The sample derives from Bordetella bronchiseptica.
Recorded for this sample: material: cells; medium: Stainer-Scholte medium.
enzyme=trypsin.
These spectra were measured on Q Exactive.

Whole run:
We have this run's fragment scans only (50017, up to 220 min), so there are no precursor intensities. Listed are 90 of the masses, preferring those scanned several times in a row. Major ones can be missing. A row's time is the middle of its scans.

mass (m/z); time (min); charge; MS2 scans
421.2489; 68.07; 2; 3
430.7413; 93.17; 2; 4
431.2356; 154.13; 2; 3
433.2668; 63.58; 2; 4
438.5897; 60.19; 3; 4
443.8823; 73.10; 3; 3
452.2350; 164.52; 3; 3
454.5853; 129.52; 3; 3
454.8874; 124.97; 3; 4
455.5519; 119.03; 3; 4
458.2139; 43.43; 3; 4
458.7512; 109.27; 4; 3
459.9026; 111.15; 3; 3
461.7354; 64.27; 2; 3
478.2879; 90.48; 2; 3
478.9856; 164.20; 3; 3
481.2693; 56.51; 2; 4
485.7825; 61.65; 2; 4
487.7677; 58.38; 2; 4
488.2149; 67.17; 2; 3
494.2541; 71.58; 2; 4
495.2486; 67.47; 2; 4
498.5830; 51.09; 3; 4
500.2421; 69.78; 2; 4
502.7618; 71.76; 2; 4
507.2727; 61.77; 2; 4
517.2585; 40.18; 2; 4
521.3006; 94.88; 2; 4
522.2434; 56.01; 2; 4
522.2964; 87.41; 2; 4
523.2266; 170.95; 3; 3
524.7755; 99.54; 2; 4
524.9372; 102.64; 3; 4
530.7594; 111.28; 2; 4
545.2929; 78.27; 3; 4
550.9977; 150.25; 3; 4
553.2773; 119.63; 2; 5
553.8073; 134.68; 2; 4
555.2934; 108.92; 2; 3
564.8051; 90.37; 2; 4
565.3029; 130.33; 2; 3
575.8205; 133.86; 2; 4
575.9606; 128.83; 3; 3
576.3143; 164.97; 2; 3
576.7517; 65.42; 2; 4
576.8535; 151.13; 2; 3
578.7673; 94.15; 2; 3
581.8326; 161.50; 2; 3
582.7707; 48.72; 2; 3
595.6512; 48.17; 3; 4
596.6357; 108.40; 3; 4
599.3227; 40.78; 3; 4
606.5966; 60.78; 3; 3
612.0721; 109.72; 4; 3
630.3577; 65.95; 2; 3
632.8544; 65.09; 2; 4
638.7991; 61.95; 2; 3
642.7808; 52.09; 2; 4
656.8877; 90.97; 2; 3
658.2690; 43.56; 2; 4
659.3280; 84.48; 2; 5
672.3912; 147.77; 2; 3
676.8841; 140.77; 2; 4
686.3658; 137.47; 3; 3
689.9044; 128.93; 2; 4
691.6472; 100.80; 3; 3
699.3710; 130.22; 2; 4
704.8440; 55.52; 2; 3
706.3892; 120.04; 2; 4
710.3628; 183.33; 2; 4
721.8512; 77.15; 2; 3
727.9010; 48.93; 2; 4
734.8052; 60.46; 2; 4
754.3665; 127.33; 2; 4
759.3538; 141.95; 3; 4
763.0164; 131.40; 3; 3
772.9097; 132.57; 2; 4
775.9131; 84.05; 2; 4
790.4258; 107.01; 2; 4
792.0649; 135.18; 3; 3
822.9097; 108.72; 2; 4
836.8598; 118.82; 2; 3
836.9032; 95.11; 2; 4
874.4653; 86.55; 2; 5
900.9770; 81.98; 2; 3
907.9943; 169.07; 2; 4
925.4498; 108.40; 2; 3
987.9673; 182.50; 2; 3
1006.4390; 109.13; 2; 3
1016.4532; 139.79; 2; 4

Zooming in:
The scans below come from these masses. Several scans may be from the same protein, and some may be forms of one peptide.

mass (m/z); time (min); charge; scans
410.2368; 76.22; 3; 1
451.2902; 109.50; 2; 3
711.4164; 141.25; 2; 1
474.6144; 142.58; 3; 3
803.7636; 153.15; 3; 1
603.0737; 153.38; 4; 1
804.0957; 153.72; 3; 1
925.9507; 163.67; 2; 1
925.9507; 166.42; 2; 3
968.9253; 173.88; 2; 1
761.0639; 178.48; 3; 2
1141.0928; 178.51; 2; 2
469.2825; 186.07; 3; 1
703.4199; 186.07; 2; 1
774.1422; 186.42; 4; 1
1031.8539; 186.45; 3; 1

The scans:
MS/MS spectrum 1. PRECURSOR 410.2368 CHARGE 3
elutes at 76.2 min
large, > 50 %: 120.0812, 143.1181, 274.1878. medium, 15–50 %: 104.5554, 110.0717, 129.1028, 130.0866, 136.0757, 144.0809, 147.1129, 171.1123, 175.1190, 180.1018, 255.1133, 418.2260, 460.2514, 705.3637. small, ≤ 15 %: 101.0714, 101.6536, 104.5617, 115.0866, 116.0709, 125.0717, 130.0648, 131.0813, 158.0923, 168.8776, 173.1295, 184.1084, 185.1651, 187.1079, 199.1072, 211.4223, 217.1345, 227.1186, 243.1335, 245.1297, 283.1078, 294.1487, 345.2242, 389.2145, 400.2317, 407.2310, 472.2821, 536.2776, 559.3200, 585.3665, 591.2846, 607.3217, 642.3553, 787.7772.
Shortlist: none found

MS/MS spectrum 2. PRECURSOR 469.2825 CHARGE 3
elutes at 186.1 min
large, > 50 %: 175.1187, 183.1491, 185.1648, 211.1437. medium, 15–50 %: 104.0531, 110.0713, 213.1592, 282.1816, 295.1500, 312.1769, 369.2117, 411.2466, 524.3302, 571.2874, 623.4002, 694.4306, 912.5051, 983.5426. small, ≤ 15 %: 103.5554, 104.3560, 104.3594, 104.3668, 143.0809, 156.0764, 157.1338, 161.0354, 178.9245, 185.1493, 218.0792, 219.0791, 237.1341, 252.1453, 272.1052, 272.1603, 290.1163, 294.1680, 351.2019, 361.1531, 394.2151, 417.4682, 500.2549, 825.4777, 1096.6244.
Shortlist: {"VLPLASMAVLVHR": "99%"}
Protein: Universal stress family protein (L490_0741, A0ABR4RGP6)
Ions assigned: 104.0531 Imm-M, 110.0713 Imm-H, 175.1187 y_1, 183.1491 LP-CO internal, 185.1648 a_2, 211.1437 LP internal, 213.1592 b_2, 219.0791 SM internal, 237.1341 VH internal, 272.1052 ASM-H2O internal, 272.1603 LAS internal, 282.1816 PLA internal, 290.1163 ASM internal, 294.1680 y_2-H2O, 295.1500 y_2-NH3, 312.1769 y_2, 361.1531 ASMA internal, 369.2117 PLAS internal, 394.2151 y_3-NH3, 411.2466 y_3, 500.2549 PLASM internal, 524.3302 y_4, 571.2874 PLASMA internal, 623.4002 y_5, 694.4306 y_6, 825.4777 y_7, 912.5051 y_8, 983.5426 y_9, 1096.6244 y_10

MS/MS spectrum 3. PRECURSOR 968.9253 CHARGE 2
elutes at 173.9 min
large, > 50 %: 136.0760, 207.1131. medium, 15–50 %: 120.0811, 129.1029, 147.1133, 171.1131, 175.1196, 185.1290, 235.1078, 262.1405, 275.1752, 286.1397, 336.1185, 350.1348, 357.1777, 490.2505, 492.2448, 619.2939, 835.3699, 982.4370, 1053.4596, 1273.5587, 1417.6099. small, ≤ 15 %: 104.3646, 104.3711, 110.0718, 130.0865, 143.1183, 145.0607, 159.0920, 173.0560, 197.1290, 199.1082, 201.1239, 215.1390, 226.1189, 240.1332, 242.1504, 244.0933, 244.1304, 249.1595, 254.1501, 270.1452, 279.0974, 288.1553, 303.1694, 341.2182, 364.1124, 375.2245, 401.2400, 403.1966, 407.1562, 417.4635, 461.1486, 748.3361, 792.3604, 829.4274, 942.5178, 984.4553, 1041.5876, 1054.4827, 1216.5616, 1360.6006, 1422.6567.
Shortlist: {"AYDGLGSGYAFSEEDIDK": "99%"}
Protein: Universal stress family protein (L490_0741, A0ABR4RGP6)
Ions assigned: 120.0811 Imm-F, 129.1029 y_1-H2O, 130.0865 y_1-NH3, 136.0760 Imm-Y, 143.1183 GL-CO internal, 145.0607 GS internal, 147.1133 y_1, 171.1131 GL internal, 173.0560 DG internal, 207.1131 a_2, 235.1078 b_2, 244.1304 y_2-H2O, 262.1405 y_2, 279.0974 YD internal, 286.1397 DGL internal, 336.1185 YDG internal, 350.1348 b_3, 375.2245 y_3, 407.1562 b_4, 461.1486 SEED internal, 490.2505 y_4, 619.2939 y_5, 748.3361 y_6, 835.3699 y_7, 982.4370 y_8, 1273.5587 y_11, 1360.6006 y_12, 1417.6099 y_13

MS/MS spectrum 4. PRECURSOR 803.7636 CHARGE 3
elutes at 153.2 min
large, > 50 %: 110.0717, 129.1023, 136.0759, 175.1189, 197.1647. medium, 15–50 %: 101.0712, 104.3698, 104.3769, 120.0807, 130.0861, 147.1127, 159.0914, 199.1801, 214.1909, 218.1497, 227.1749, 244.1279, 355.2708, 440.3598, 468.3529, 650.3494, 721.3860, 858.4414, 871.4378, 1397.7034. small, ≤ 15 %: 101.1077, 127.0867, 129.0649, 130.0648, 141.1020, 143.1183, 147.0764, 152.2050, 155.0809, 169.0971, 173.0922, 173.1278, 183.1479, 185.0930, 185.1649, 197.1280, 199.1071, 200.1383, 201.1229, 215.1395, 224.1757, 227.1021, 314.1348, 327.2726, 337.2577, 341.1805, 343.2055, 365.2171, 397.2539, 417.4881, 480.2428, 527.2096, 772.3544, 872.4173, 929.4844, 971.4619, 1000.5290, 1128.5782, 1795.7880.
Shortlist: {"KILIPTDGSSPATQAAHAGIDFAK": "99%"}
Protein: Universal stress family protein (L490_0741, A0ABR4RGP6)
Ions assigned: 101.0712 Imm-Q, 101.1077 a_1, 110.0717 Imm-H, 120.0807 Imm-F, 129.1023 y_1-H2O, 130.0861 y_1-NH3, 147.1127 y_1, 200.1383 y_2-H2O, 201.1229 y_2-NH3, 214.1909 a_2, 218.1497 y_2, 224.1757 b_2-H2O, 314.1348 PTD internal, 327.2726 a_3, 337.2577 b_3-H2O, 355.2708 b_3, 365.2171 y_3, 440.3598 a_4, 468.3529 b_4, 480.2428 y_4, 650.3494 y_6, 721.3860 y_7, 858.4414 y_8, 872.4173 y_18++, 929.4844 y_9, 971.4619 y_20++, 1128.5782 y_11, 1397.7034 y_14

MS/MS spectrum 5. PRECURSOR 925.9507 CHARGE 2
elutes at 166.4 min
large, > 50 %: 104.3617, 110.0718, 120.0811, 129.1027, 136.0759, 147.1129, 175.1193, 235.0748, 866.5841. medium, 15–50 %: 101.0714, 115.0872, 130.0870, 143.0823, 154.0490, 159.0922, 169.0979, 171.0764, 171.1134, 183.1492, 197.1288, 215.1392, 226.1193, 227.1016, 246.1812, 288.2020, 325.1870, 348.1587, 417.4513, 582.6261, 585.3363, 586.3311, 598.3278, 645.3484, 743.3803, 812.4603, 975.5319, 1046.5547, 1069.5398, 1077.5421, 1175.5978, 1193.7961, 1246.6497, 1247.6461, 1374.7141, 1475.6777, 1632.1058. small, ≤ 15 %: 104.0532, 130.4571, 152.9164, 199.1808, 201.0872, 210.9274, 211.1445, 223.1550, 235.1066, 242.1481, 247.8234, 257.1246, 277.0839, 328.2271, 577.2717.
Shortlist: {"SM[+15.9949]LEQAEAYVQPIAER": "99%"}
Protein: Universal stress family protein (L490_0741, A0ABR4RGP6)
Ions assigned: 101.0714 Imm-Q, 104.0532 Imm-M, 136.0759 Imm-Y, 171.0764 b_2-CH4SO, 175.1193 y_1, 235.0748 b_2, 325.1870 VQP internal, 348.1587 b_3, 585.3363 y_5, 743.3803 y_13-H2O++, 812.4603 y_7, 975.5319 y_8, 1046.5547 y_9, 1175.5978 y_10, 1246.6497 y_11, 1247.6461 y_11 iso1, 1374.7141 y_12

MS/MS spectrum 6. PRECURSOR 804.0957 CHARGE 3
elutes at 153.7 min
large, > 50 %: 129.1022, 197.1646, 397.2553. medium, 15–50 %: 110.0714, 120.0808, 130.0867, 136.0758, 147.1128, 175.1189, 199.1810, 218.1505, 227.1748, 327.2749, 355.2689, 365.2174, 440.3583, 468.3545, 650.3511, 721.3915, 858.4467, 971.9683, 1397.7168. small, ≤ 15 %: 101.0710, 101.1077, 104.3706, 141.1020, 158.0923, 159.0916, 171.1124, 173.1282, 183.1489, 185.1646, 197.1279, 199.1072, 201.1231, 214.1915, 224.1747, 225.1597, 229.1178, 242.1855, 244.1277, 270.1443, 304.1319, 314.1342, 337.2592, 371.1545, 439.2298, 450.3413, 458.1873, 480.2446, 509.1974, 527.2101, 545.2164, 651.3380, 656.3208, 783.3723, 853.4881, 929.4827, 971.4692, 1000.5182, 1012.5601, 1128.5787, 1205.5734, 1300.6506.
Shortlist: {"KILIPTDGSSPATQAAHAGIDFAK at M+1": "99%"}
Protein: Universal stress family protein (L490_0741, A0ABR4RGP6)
Ions assigned: 101.0710 Imm-Q, 101.1077 a_1, 110.0714 Imm-H, 120.0808 Imm-F, 129.1022 y_1-H2O, 130.0867 y_1-NH3, 147.1128 y_1, 171.1124 GI internal, 199.1072 PT internal, 199.1810 IL-CO internal, 201.1231 y_2-NH3, 214.1915 a_2, 218.1505 y_2, 224.1747 b_2-H2O, 225.1597 b_2-NH3, 227.1748 IL internal, 229.1178 ID internal, 242.1855 b_2, 270.1443 PAT internal, 314.1342 PTD internal, 327.2749 a_3, 337.2592 b_3-H2O, 355.2689 b_3, 365.2174 y_3, 371.1545 PTDG internal, 440.3583 a_4, 450.3413 b_4-H2O, 458.1873 PTDGS internal, 468.3545 b_4, 480.2446 y_4, 545.2164 PTDGSS internal, 650.3511 y_6, 721.3915 y_7, 858.4467 y_8, 929.4827 y_9, 971.4692 y_20++, 971.9683 y_20++ iso1, 1000.5182 y_10, 1012.5601 b_10, 1128.5787 y_11, 1397.7168 y_14

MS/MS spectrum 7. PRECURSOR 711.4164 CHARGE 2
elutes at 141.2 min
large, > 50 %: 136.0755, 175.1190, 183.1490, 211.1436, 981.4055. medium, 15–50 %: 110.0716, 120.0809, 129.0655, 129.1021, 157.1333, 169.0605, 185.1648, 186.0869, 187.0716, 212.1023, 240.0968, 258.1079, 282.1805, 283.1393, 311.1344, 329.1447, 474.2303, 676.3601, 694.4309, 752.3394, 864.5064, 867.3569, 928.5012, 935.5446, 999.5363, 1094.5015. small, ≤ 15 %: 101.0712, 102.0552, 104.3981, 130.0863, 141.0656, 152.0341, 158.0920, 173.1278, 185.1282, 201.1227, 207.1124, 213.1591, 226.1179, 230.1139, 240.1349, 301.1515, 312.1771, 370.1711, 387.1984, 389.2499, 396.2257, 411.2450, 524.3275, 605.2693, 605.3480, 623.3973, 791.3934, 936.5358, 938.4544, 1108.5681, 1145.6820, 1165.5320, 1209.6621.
Against scan 2, this peptide measures about 15.99 Da heavier. The peaks in common include that scan's b_2, y_1, y_2, y_3, y_4, y_5 and y_6. Moved by the same mass: that scan's y_8 to 928.5012, y_9 to 999.5363.
Shortlist: {"VLPLASM[+15.9949]AVLVHR": "99%"}
Protein: Universal stress family protein (L490_0741, A0ABR4RGP6)
Ions assigned: 110.0716 Imm-H, 158.0920 y_1-NH3, 175.1190 y_1, 185.1648 a_2, 213.1591 b_2, 312.1771 y_2, 411.2450 y_3, 524.3275 y_4, 623.3973 y_5, 694.4309 y_6, 864.5064 y_8-CH4SO, 928.5012 y_8, 935.5446 y_9-CH4SO, 999.5363 y_9, 1145.6820 y_11-CH4SO
Probable second peptide in the scan: EGAAINDFMSPDR (2+), giving 187.0716 b_2, 258.1079 b_3, 329.1447 b_4, 387.1984 y_3, 474.2303 y_4, 605.2693 y_5, 752.3394 y_6, 981.4055 y_8, 1165.5320 y_10

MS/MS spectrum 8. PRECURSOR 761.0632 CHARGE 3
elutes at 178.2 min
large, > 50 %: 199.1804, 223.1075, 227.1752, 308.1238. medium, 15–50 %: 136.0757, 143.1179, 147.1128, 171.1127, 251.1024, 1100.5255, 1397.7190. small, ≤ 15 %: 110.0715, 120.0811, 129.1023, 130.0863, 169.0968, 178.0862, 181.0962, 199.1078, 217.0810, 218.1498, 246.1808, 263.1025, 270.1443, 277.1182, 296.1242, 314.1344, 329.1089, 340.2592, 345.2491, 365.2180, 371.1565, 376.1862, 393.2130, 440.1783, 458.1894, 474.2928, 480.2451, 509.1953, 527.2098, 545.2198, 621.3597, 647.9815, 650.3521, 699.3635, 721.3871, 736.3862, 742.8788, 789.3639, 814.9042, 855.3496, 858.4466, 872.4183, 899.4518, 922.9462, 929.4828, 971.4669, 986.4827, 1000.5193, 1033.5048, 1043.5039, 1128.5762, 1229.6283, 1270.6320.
Relative to scan 4, this peptide measures about 128.10 Da lighter. The peaks in common include scan 4's y_6, y_7, y_8, y_9, y_11, y_14, y_18++ and y_20++. Shifted by that mass: scan 4's b_3 to 227.1752 (b_2 here), b_4 to 340.2592 (b_3 here).
Shortlist: {"ILIPTDGSSPATQAAHAGIDFAK": "99%"}
Protein: Universal stress family protein (L490_0741, A0ABR4RGP6)
Ions assigned: 110.0715 Imm-H, 120.0811 Imm-F, 129.1023 y_1-H2O, 130.0863 y_1-NH3, 143.1179 GI-CO internal, 147.1128 y_1, 169.0968 PA internal, 171.1127 GI internal, 181.0962 PT-H2O internal, 199.1078 PT internal, 199.1804 a_2, 217.0810 TD internal, 218.1498 y_2, 227.1752 b_2, 263.1025 DF internal, 270.1443 PAT internal, 296.1242 PTD-H2O internal, 314.1344 PTD internal, 340.2592 b_3, 365.2180 y_3, 371.1565 PTDG internal, 376.1862 IDF internal, 458.1894 PTDGS internal, 480.2451 y_4, 545.2198 PTDGSS internal, 647.9815 y_20+++, 650.3521 y_6, 699.3635 y_14++, 721.3871 y_7, 742.8788 y_15++, 814.9042 y_17++, 858.4466 y_8, 872.4183 y_18++, 922.9462 y_19++, 929.4828 y_9, 971.4669 y_20++, 1000.5193 y_10, 1128.5762 y_11, 1229.6283 y_12, 1397.7190 y_14
Probable second peptide in the scan: SYGLGGSYDFEVVK (2+), giving 246.1808 y_2, 251.1024 b_2, 308.1238 b_3, 345.2491 y_3, 474.2928 y_4, 621.3597 y_5, 736.3862 y_6, 899.4518 y_7, 986.4827 y_8, 1043.5039 y_9, 1100.5255 y_10, 1270.6320 y_12

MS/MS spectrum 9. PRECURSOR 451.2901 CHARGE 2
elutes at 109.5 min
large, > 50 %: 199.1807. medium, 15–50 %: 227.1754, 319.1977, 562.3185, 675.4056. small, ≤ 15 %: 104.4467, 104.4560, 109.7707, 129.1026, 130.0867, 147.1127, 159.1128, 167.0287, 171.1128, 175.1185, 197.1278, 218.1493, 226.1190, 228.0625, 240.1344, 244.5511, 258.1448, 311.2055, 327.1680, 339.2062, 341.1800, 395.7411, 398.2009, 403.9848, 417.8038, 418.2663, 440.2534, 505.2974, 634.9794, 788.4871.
Shortlist: {"LLLGSVTAK": "99%"}
Protein: Universal stress family protein (L490_0741, A0ABR4RGP6)
Ions assigned: 129.1026 y_1-H2O, 130.0867 y_1-NH3, 147.1127 y_1, 171.1128 LG internal, 199.1807 a_2, 218.1493 y_2, 227.1754 b_2, 240.1344 LGS-H2O internal, 258.1448 LGS internal, 319.1977 y_3, 418.2663 y_4, 505.2974 y_5, 562.3185 y_6, 675.4056 y_7, 788.4871 y_8

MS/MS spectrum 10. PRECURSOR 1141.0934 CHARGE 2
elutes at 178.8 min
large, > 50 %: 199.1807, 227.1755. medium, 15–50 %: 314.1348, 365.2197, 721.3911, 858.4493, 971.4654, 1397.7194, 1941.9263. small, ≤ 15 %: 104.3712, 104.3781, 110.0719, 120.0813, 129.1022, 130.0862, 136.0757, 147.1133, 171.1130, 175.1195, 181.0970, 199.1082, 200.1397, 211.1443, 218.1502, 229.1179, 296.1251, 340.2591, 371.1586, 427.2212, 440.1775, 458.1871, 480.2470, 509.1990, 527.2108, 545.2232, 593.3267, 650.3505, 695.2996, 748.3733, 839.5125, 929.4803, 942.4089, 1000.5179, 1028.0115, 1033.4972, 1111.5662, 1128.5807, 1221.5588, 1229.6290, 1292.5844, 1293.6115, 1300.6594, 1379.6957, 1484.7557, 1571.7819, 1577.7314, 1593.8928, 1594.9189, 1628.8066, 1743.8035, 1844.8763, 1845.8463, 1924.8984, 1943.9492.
Same neutral mass as scan 8, in a different charge state. Shared peaks include scan 8's y_7, y_8, y_9, y_10, y_11, y_12, y_14 and y_20++.
Shortlist: {"ILIPTDGSSPATQAAHAGIDFAK": "99%"}
Protein: Universal stress family protein (L490_0741, A0ABR4RGP6)
Ions assigned: 110.0719 Imm-H, 120.0813 Imm-F, 129.1022 y_1-H2O, 130.0862 y_1-NH3, 147.1133 y_1, 171.1130 GI internal, 181.0970 PT-H2O internal, 199.1082 PT internal, 199.1807 a_2, 200.1397 y_2-H2O, 211.1443 IP internal, 218.1502 y_2, 227.1755 b_2, 229.1179 ID internal, 296.1251 PTD-H2O internal, 314.1348 PTD internal, 340.2591 b_3, 365.2197 y_3, 371.1586 PTDG internal, 427.2212 IPTD internal, 458.1871 PTDGS internal, 480.2470 y_4, 545.2232 PTDGSS internal, 593.3267 y_5, 650.3505 y_6, 721.3911 y_7, 858.4493 y_8, 929.4803 y_9, 971.4654 y_20++, 1000.5179 y_10, 1028.0115 y_21++, 1111.5662 y_11-NH3, 1128.5807 y_11, 1229.6290 y_12, 1300.6594 y_13, 1379.6957 y_14-H2O, 1397.7194 y_14, 1484.7557 y_15, 1571.7819 y_16, 1628.8066 y_17, 1844.8763 y_19, 1924.8984 y_20-NH3, 1941.9263 y_20

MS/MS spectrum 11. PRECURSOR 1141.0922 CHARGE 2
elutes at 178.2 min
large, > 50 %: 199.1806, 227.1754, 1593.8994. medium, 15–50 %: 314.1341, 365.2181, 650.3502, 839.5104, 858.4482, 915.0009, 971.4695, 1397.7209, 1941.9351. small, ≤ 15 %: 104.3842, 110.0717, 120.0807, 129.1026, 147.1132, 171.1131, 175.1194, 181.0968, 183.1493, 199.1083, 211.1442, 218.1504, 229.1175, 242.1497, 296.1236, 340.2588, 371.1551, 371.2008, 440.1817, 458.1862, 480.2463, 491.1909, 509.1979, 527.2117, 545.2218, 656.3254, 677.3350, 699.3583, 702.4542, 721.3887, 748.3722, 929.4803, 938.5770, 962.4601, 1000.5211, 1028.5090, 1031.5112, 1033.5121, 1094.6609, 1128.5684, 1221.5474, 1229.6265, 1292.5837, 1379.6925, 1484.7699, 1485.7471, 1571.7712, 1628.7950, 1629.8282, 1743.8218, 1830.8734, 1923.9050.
Same neutral mass as scan 8, at another charge and at about the same time. The peaks in common include scan 8's y_8, y_9, y_10, y_11, y_12, y_14, y_14++ and y_20++.
Shortlist: {"ILIPTDGSSPATQAAHAGIDFAK": "99%"}
Protein: Universal stress family protein (L490_0741, A0ABR4RGP6)
Ions assigned: 110.0717 Imm-H, 120.0807 Imm-F, 129.1026 y_1-H2O, 147.1132 y_1, 171.1131 GI internal, 181.0968 PT-H2O internal, 183.1493 IP-CO internal, 199.1083 PT internal, 199.1806 a_2, 211.1442 IP internal, 218.1504 y_2, 227.1754 b_2, 229.1175 ID internal, 242.1497 AGI internal, 296.1236 PTD-H2O internal, 314.1341 PTD internal, 340.2588 b_3, 365.2181 y_3, 371.1551 PTDG internal, 458.1862 PTDGS internal, 480.2463 y_4, 545.2218 PTDGSS internal, 650.3502 y_6, 699.3583 y_14++, 721.3887 y_7, 858.4482 y_8, 929.4803 y_9, 962.4601 y_20-H2O++, 971.4695 y_20++, 1000.5211 y_10, 1128.5684 y_11, 1229.6265 y_12, 1379.6925 y_14-H2O, 1397.7209 y_14, 1484.7699 y_15, 1571.7712 y_16, 1628.7950 y_17, 1743.8218 y_18, 1923.9050 y_20-H2O, 1941.9351 y_20

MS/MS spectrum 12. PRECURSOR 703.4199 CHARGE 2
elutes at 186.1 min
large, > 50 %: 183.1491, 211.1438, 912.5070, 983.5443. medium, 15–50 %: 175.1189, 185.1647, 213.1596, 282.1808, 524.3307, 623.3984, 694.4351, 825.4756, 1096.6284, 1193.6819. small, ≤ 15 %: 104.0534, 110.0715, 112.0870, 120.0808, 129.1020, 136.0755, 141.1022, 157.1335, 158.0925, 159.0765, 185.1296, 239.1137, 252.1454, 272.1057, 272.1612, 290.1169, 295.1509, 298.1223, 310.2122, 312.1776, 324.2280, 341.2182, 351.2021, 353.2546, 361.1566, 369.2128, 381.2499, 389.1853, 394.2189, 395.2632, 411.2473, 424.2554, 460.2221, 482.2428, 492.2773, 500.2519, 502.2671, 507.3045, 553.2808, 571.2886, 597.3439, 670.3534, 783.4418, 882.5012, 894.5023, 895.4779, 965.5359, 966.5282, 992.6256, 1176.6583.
Same neutral mass as scan 2, at another charge and at about the same time. Shared peaks include scan 2's y_3, y_4, y_5, y_6, y_7, y_8, y_9 and y_10.
Shortlist: {"VLPLASMAVLVHR": "99%"}
Protein: Universal stress family protein (L490_0741, A0ABR4RGP6)
Ions assigned: 104.0534 Imm-M, 110.0715 Imm-H, 112.0870 Imm-R-NH3, 157.1335 LA-CO internal, 158.0925 y_1-NH3, 159.0765 AS internal, 175.1189 y_1, 183.1491 LP-CO internal, 185.1296 LA internal, 185.1647 a_2, 211.1438 LP internal, 213.1596 b_2, 272.1057 ASM-H2O internal, 272.1612 LAS internal, 282.1808 PLA internal, 290.1169 ASM internal, 295.1509 y_2-NH3, 310.2122 b_3, 312.1776 y_2, 324.2280 LPL internal, 361.1566 ASMA internal, 369.2128 PLAS internal, 389.1853 SMAV internal, 394.2189 y_3-NH3, 395.2632 LPLA internal, 411.2473 y_3, 492.2773 y_9++, 500.2519 PLASM internal, 507.3045 y_4-NH3, 524.3307 y_4, 571.2886 PLASMA internal, 597.3439 y_11++, 623.3984 y_5, 694.4351 y_6, 783.4418 b_8, 825.4756 y_7, 894.5023 y_8-H2O, 895.4779 y_8-NH3, 912.5070 y_8, 965.5359 y_9-H2O, 983.5443 y_9, 1096.6284 y_10, 1176.6583 y_11-NH3, 1193.6819 y_11

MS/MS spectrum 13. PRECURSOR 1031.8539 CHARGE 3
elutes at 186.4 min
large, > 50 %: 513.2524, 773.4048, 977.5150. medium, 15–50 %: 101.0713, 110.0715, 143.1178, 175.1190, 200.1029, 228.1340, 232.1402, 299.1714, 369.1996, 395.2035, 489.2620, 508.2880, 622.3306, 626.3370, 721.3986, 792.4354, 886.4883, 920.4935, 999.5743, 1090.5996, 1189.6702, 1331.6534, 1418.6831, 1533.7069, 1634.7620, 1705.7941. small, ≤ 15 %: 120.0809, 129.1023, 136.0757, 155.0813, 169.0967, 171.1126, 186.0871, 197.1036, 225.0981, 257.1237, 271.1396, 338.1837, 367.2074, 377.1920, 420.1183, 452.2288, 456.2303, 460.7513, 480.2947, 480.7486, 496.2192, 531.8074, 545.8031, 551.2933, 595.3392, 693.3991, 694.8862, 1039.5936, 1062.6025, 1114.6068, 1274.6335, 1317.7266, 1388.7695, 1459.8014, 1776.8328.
Shortlist: {"AVSHINVAQGIVQAATDSGC[+57.0215]DLIFIGSHGR": "99%"}
Protein: Universal stress family protein (L490_0741, A0ABR4RGP6)
Ions assigned: 101.0713 Imm-Q, 110.0715 Imm-H, 120.0809 Imm-F, 143.1178 a_2, 171.1126 b_2, 175.1190 y_1, 186.0871 QG internal, 197.1036 SH-CO internal, 200.1029 AQ internal, 225.0981 SH internal, 228.1340 IN internal, 232.1402 y_2, 257.1237 AQG internal, 271.1396 QAA internal, 299.1714 VAQ internal, 338.1837 SHI internal, 367.2074 a_4, 369.1996 y_3, 377.1920 b_4-H2O, 395.2035 b_4, 420.1183 DSGC[+57.0215] internal, 456.2303 y_4, 460.7513 b_9++, 480.2947 a_5, 480.7486 b_10-NH3++, 489.2620 b_10++, 508.2880 b_5, 513.2524 y_5, 545.8031 b_11++, 595.3392 b_12++, 622.3306 b_6, 626.3370 y_6, 693.3991 a_7, 694.8862 b_14++, 721.3986 b_7, 773.4048 y_7, 792.4354 b_8, 886.4883 y_8, 920.4935 b_9, 977.5150 b_10, 999.5743 y_9, 1062.6025 a_11, 1090.5996 b_11, 1114.6068 y_10, 1189.6702 b_12, 1274.6335 y_11, 1317.7266 b_13, 1331.6534 y_12, 1388.7695 b_14, 1418.6831 y_13, 1459.8014 b_15, 1533.7069 y_14, 1634.7620 y_15, 1705.7941 y_16, 1776.8328 y_17

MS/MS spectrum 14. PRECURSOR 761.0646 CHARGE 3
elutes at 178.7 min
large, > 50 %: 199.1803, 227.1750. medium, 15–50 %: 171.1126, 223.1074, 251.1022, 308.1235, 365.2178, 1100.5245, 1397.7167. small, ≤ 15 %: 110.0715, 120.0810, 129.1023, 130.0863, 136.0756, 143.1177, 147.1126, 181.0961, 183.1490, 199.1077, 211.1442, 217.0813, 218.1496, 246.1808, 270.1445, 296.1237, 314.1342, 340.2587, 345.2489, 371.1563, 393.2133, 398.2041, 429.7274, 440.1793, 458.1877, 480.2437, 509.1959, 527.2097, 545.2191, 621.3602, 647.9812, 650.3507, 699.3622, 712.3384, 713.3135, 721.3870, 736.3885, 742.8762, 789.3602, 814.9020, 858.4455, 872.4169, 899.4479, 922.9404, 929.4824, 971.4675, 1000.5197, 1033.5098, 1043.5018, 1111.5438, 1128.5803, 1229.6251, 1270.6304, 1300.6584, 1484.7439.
Same neutral mass as scan 10, in a different charge state and at about the same time. Recurring here: that scan's y_9, y_10, y_11, y_12, y_13, y_14, y_15 and y_20++.
Shortlist: {"ILIPTDGSSPATQAAHAGIDFAK": "99%"}
Protein: Universal stress family protein (L490_0741, A0ABR4RGP6)
Ions assigned: 110.0715 Imm-H, 120.0810 Imm-F, 129.1023 y_1-H2O, 130.0863 y_1-NH3, 143.1177 GI-CO internal, 147.1126 y_1, 171.1126 GI internal, 181.0961 PT-H2O internal, 183.1490 IP-CO internal, 199.1077 PT internal, 199.1803 a_2, 211.1442 IP internal, 217.0813 TD internal, 218.1496 y_2, 227.1750 b_2, 270.1445 PAT internal, 296.1237 PTD-H2O internal, 314.1342 PTD internal, 340.2587 b_3, 365.2178 y_3, 371.1563 PTDG internal, 398.2041 PATQ internal, 429.7274 y_8++, 458.1877 PTDGS internal, 480.2437 y_4, 545.2191 PTDGSS internal, 647.9812 y_20+++, 650.3507 y_6, 699.3622 y_14++, 721.3870 y_7, 742.8762 y_15++, 814.9020 y_17++, 858.4455 y_8, 872.4169 y_18++, 922.9404 y_19++, 929.4824 y_9, 971.4675 y_20++, 1000.5197 y_10, 1111.5438 y_11-NH3, 1128.5803 y_11, 1229.6251 y_12, 1300.6584 y_13, 1397.7167 y_14, 1484.7439 y_15

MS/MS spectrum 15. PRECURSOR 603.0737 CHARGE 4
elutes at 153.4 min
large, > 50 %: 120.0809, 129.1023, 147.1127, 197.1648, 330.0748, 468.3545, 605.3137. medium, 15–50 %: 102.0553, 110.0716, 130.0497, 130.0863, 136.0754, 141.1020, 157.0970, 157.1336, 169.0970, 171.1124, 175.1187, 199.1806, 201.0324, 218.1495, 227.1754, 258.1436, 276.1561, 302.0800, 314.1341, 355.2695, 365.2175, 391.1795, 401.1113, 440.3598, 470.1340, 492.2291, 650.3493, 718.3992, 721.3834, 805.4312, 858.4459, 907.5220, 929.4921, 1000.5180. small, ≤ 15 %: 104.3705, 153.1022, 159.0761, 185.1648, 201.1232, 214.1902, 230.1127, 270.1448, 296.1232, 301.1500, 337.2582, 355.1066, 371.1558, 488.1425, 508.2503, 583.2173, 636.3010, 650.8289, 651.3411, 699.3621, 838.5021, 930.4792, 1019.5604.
The same neutral mass as scan 4, in a different charge state and at about the same time. The peaks in common include that scan's b_3, b_4, y_1, y_2, y_3, y_6, y_7 and y_8.
Shortlist: {"KILIPTDGSSPATQAAHAGIDFAK": "99%"}
Protein: Universal stress family protein (L490_0741, A0ABR4RGP6)
Ions assigned: 110.0716 Imm-H, 120.0809 Imm-F, 129.1023 y_1-H2O, 130.0863 y_1-NH3, 147.1127 y_1, 201.1232 y_2-NH3, 214.1902 a_2, 218.1495 y_2, 270.1448 PAT internal, 296.1232 PTD-H2O internal, 301.1500 ATQ internal, 314.1341 PTD internal, 337.2582 b_3-H2O, 355.2695 b_3, 365.2175 y_3, 371.1558 PTDG internal, 440.3598 a_4, 468.3545 b_4, 650.3493 y_6, 650.8289 y_13++, 699.3621 y_14++, 721.3834 y_7, 838.5021 b_8, 858.4459 y_8, 907.5220 b_9-H2O, 1000.5180 y_10

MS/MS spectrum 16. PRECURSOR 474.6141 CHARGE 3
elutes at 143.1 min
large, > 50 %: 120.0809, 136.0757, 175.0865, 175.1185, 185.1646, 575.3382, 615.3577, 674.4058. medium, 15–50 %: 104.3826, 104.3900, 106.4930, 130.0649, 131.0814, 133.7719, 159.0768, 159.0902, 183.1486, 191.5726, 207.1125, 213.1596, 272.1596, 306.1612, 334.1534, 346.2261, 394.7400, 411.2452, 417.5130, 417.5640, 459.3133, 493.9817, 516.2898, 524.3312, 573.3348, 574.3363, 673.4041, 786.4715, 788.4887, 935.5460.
Same neutral mass as scan 7, at another charge, but 2 min later. The peaks in common include that scan's b_2, y_1, y_3 and y_4.
Shortlist: {"VLPLASM[+15.9949]AVLVHR": "90%"}
Protein: Universal stress family protein (L490_0741, A0ABR4RGP6)
Ions assigned: 175.1185 y_1, 185.1646 a_2, 213.1596 b_2, 272.1596 LAS internal, 411.2452 y_3, 524.3312 y_4, 615.3577 b_12-H2O++, 935.5460 y_9-CH4SO

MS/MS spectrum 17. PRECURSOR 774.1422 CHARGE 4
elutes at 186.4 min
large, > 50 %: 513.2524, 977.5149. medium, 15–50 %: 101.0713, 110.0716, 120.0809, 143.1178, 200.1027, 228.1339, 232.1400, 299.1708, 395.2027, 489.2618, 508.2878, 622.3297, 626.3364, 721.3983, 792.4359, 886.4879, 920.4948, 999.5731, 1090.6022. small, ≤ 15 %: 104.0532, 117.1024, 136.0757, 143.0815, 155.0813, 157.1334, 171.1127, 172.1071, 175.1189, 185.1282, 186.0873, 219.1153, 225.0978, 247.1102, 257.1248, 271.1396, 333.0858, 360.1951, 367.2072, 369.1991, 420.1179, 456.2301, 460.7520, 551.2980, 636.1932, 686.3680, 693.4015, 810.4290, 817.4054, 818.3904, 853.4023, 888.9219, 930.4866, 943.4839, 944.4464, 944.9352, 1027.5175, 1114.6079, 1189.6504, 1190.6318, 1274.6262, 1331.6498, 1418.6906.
The same neutral mass as scan 13, in a different charge state and at about the same time. Shared peaks include scan 13's y_5, y_6, y_8, y_9, y_10, y_11, y_12 and y_13.
Shortlist: {"AVSHINVAQGIVQAATDSGC[+57.0215]DLIFIGSHGR": "99%"}
Protein: Universal stress family protein (L490_0741, A0ABR4RGP6)
Ions assigned: 101.0713 Imm-Q, 110.0716 Imm-H, 120.0809 Imm-F, 143.0815 AA internal, 143.1178 a_2, 171.1127 b_2, 172.1071 AQ-CO internal, 175.1189 y_1, 186.0873 QG internal, 200.1027 AQ internal, 225.0978 SH internal, 228.1339 IN internal, 232.1400 y_2, 257.1248 AQG internal, 271.1396 QAA internal, 299.1708 VAQ internal, 333.0858 GC[+57.0215]D internal, 367.2072 a_4, 369.1991 y_3, 395.2027 b_4, 420.1179 DSGC[+57.0215] internal, 456.2301 y_4, 460.7520 b_9++, 489.2618 b_10++, 508.2878 b_5, 513.2524 y_5, 622.3297 b_6, 626.3364 y_6, 686.3680 b_14-NH3++, 693.4015 a_7, 721.3983 b_7, 792.4359 b_8, 853.4023 y_16++, 886.4879 y_8, 888.9219 y_17++, 920.4948 b_9, 977.5149 b_10, 999.5731 y_9, 1090.6022 b_11, 1114.6079 y_10, 1274.6262 y_11, 1331.6498 y_12, 1418.6906 y_13

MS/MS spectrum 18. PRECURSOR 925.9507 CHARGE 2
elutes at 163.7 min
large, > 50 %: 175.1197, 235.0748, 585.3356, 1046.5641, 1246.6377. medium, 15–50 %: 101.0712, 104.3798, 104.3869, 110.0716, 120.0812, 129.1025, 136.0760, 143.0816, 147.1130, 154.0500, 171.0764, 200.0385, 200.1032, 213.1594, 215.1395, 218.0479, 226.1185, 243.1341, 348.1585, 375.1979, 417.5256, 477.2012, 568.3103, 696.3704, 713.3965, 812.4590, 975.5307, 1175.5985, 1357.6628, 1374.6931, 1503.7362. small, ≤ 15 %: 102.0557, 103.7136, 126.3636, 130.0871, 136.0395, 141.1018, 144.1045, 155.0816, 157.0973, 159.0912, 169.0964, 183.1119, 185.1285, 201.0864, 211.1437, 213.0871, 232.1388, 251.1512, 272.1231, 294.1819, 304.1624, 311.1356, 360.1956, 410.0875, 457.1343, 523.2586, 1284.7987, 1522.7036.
Same precursor as scan 5, but 3 min earlier. Shared peaks include that scan's y_1, y_5, y_7, y_8, y_9, y_10, y_11 and y_12.
Shortlist: {"SM[+15.9949]LEQAEAYVQPIAER": "99%"}
Protein: Universal stress family protein (L490_0741, A0ABR4RGP6)
Ions assigned: 101.0712 Imm-Q, 102.0557 Imm-E, 136.0760 Imm-Y, 171.0764 b_2-CH4SO, 175.1197 y_1, 185.1285 IA internal, 200.1032 QA internal, 201.0864 AE internal, 211.1437 PI internal, 215.1395 LE-CO internal, 226.1185 QP internal, 235.0748 b_2, 243.1341 LE internal, 272.1231 AEA internal, 304.1624 y_2, 348.1585 b_3, 375.1979 y_3, 477.2012 b_4, 568.3103 y_5-NH3, 585.3356 y_5, 696.3704 y_6-NH3, 713.3965 y_6, 812.4590 y_7, 975.5307 y_8, 1046.5641 y_9, 1175.5985 y_10, 1246.6377 y_11, 1357.6628 y_12-NH3, 1374.6931 y_12, 1503.7362 y_13

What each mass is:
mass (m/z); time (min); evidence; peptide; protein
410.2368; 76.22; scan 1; unlabelled; -
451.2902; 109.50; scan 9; LLLGSVTAK; Universal stress family protein (A0ABR4RGP6)
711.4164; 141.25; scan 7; VLPLASM[+15.9949]AVLVHR; Universal stress family protein (A0ABR4RGP6)
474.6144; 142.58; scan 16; VLPLASM[+15.9949]AVLVHR; Universal stress family protein (A0ABR4RGP6)
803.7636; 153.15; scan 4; KILIPTDGSSPATQAAHAGIDFAK; Universal stress family protein (A0ABR4RGP6)
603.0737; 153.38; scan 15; KILIPTDGSSPATQAAHAGIDFAK; Universal stress family protein (A0ABR4RGP6)
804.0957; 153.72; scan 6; KILIPTDGSSPATQAAHAGIDFAK at M+1; Universal stress family protein (A0ABR4RGP6)
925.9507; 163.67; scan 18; SM[+15.9949]LEQAEAYVQPIAER; Universal stress family protein (A0ABR4RGP6)
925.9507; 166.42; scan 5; SM[+15.9949]LEQAEAYVQPIAER; Universal stress family protein (A0ABR4RGP6)
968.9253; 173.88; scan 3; AYDGLGSGYAFSEEDIDK; Universal stress family protein (A0ABR4RGP6)
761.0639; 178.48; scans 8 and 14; ILIPTDGSSPATQAAHAGIDFAK; Universal stress family protein (A0ABR4RGP6)
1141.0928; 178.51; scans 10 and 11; ILIPTDGSSPATQAAHAGIDFAK; Universal stress family protein (A0ABR4RGP6)
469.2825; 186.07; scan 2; VLPLASMAVLVHR; Universal stress family protein (A0ABR4RGP6)
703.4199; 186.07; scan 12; VLPLASMAVLVHR; Universal stress family protein (A0ABR4RGP6)
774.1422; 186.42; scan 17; AVSHINVAQGIVQAATDSGC[+57.0215]DLIFIGSHGR; Universal stress family protein (A0ABR4RGP6)
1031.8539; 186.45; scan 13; AVSHINVAQGIVQAATDSGC[+57.0215]DLIFIGSHGR; Universal stress family protein (A0ABR4RGP6)

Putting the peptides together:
- Scans 2, 3, 4, 5, 6, 7, 8, 9, 10, 11, 12, 13, 14, 15, 16, 17 and 18: 7 peptides of Universal stress family protein (L490_0741, A0ABR4RGP6). These scans cover residues 4-27, 47-80, 92-121 and 127-148 of its 153 residues.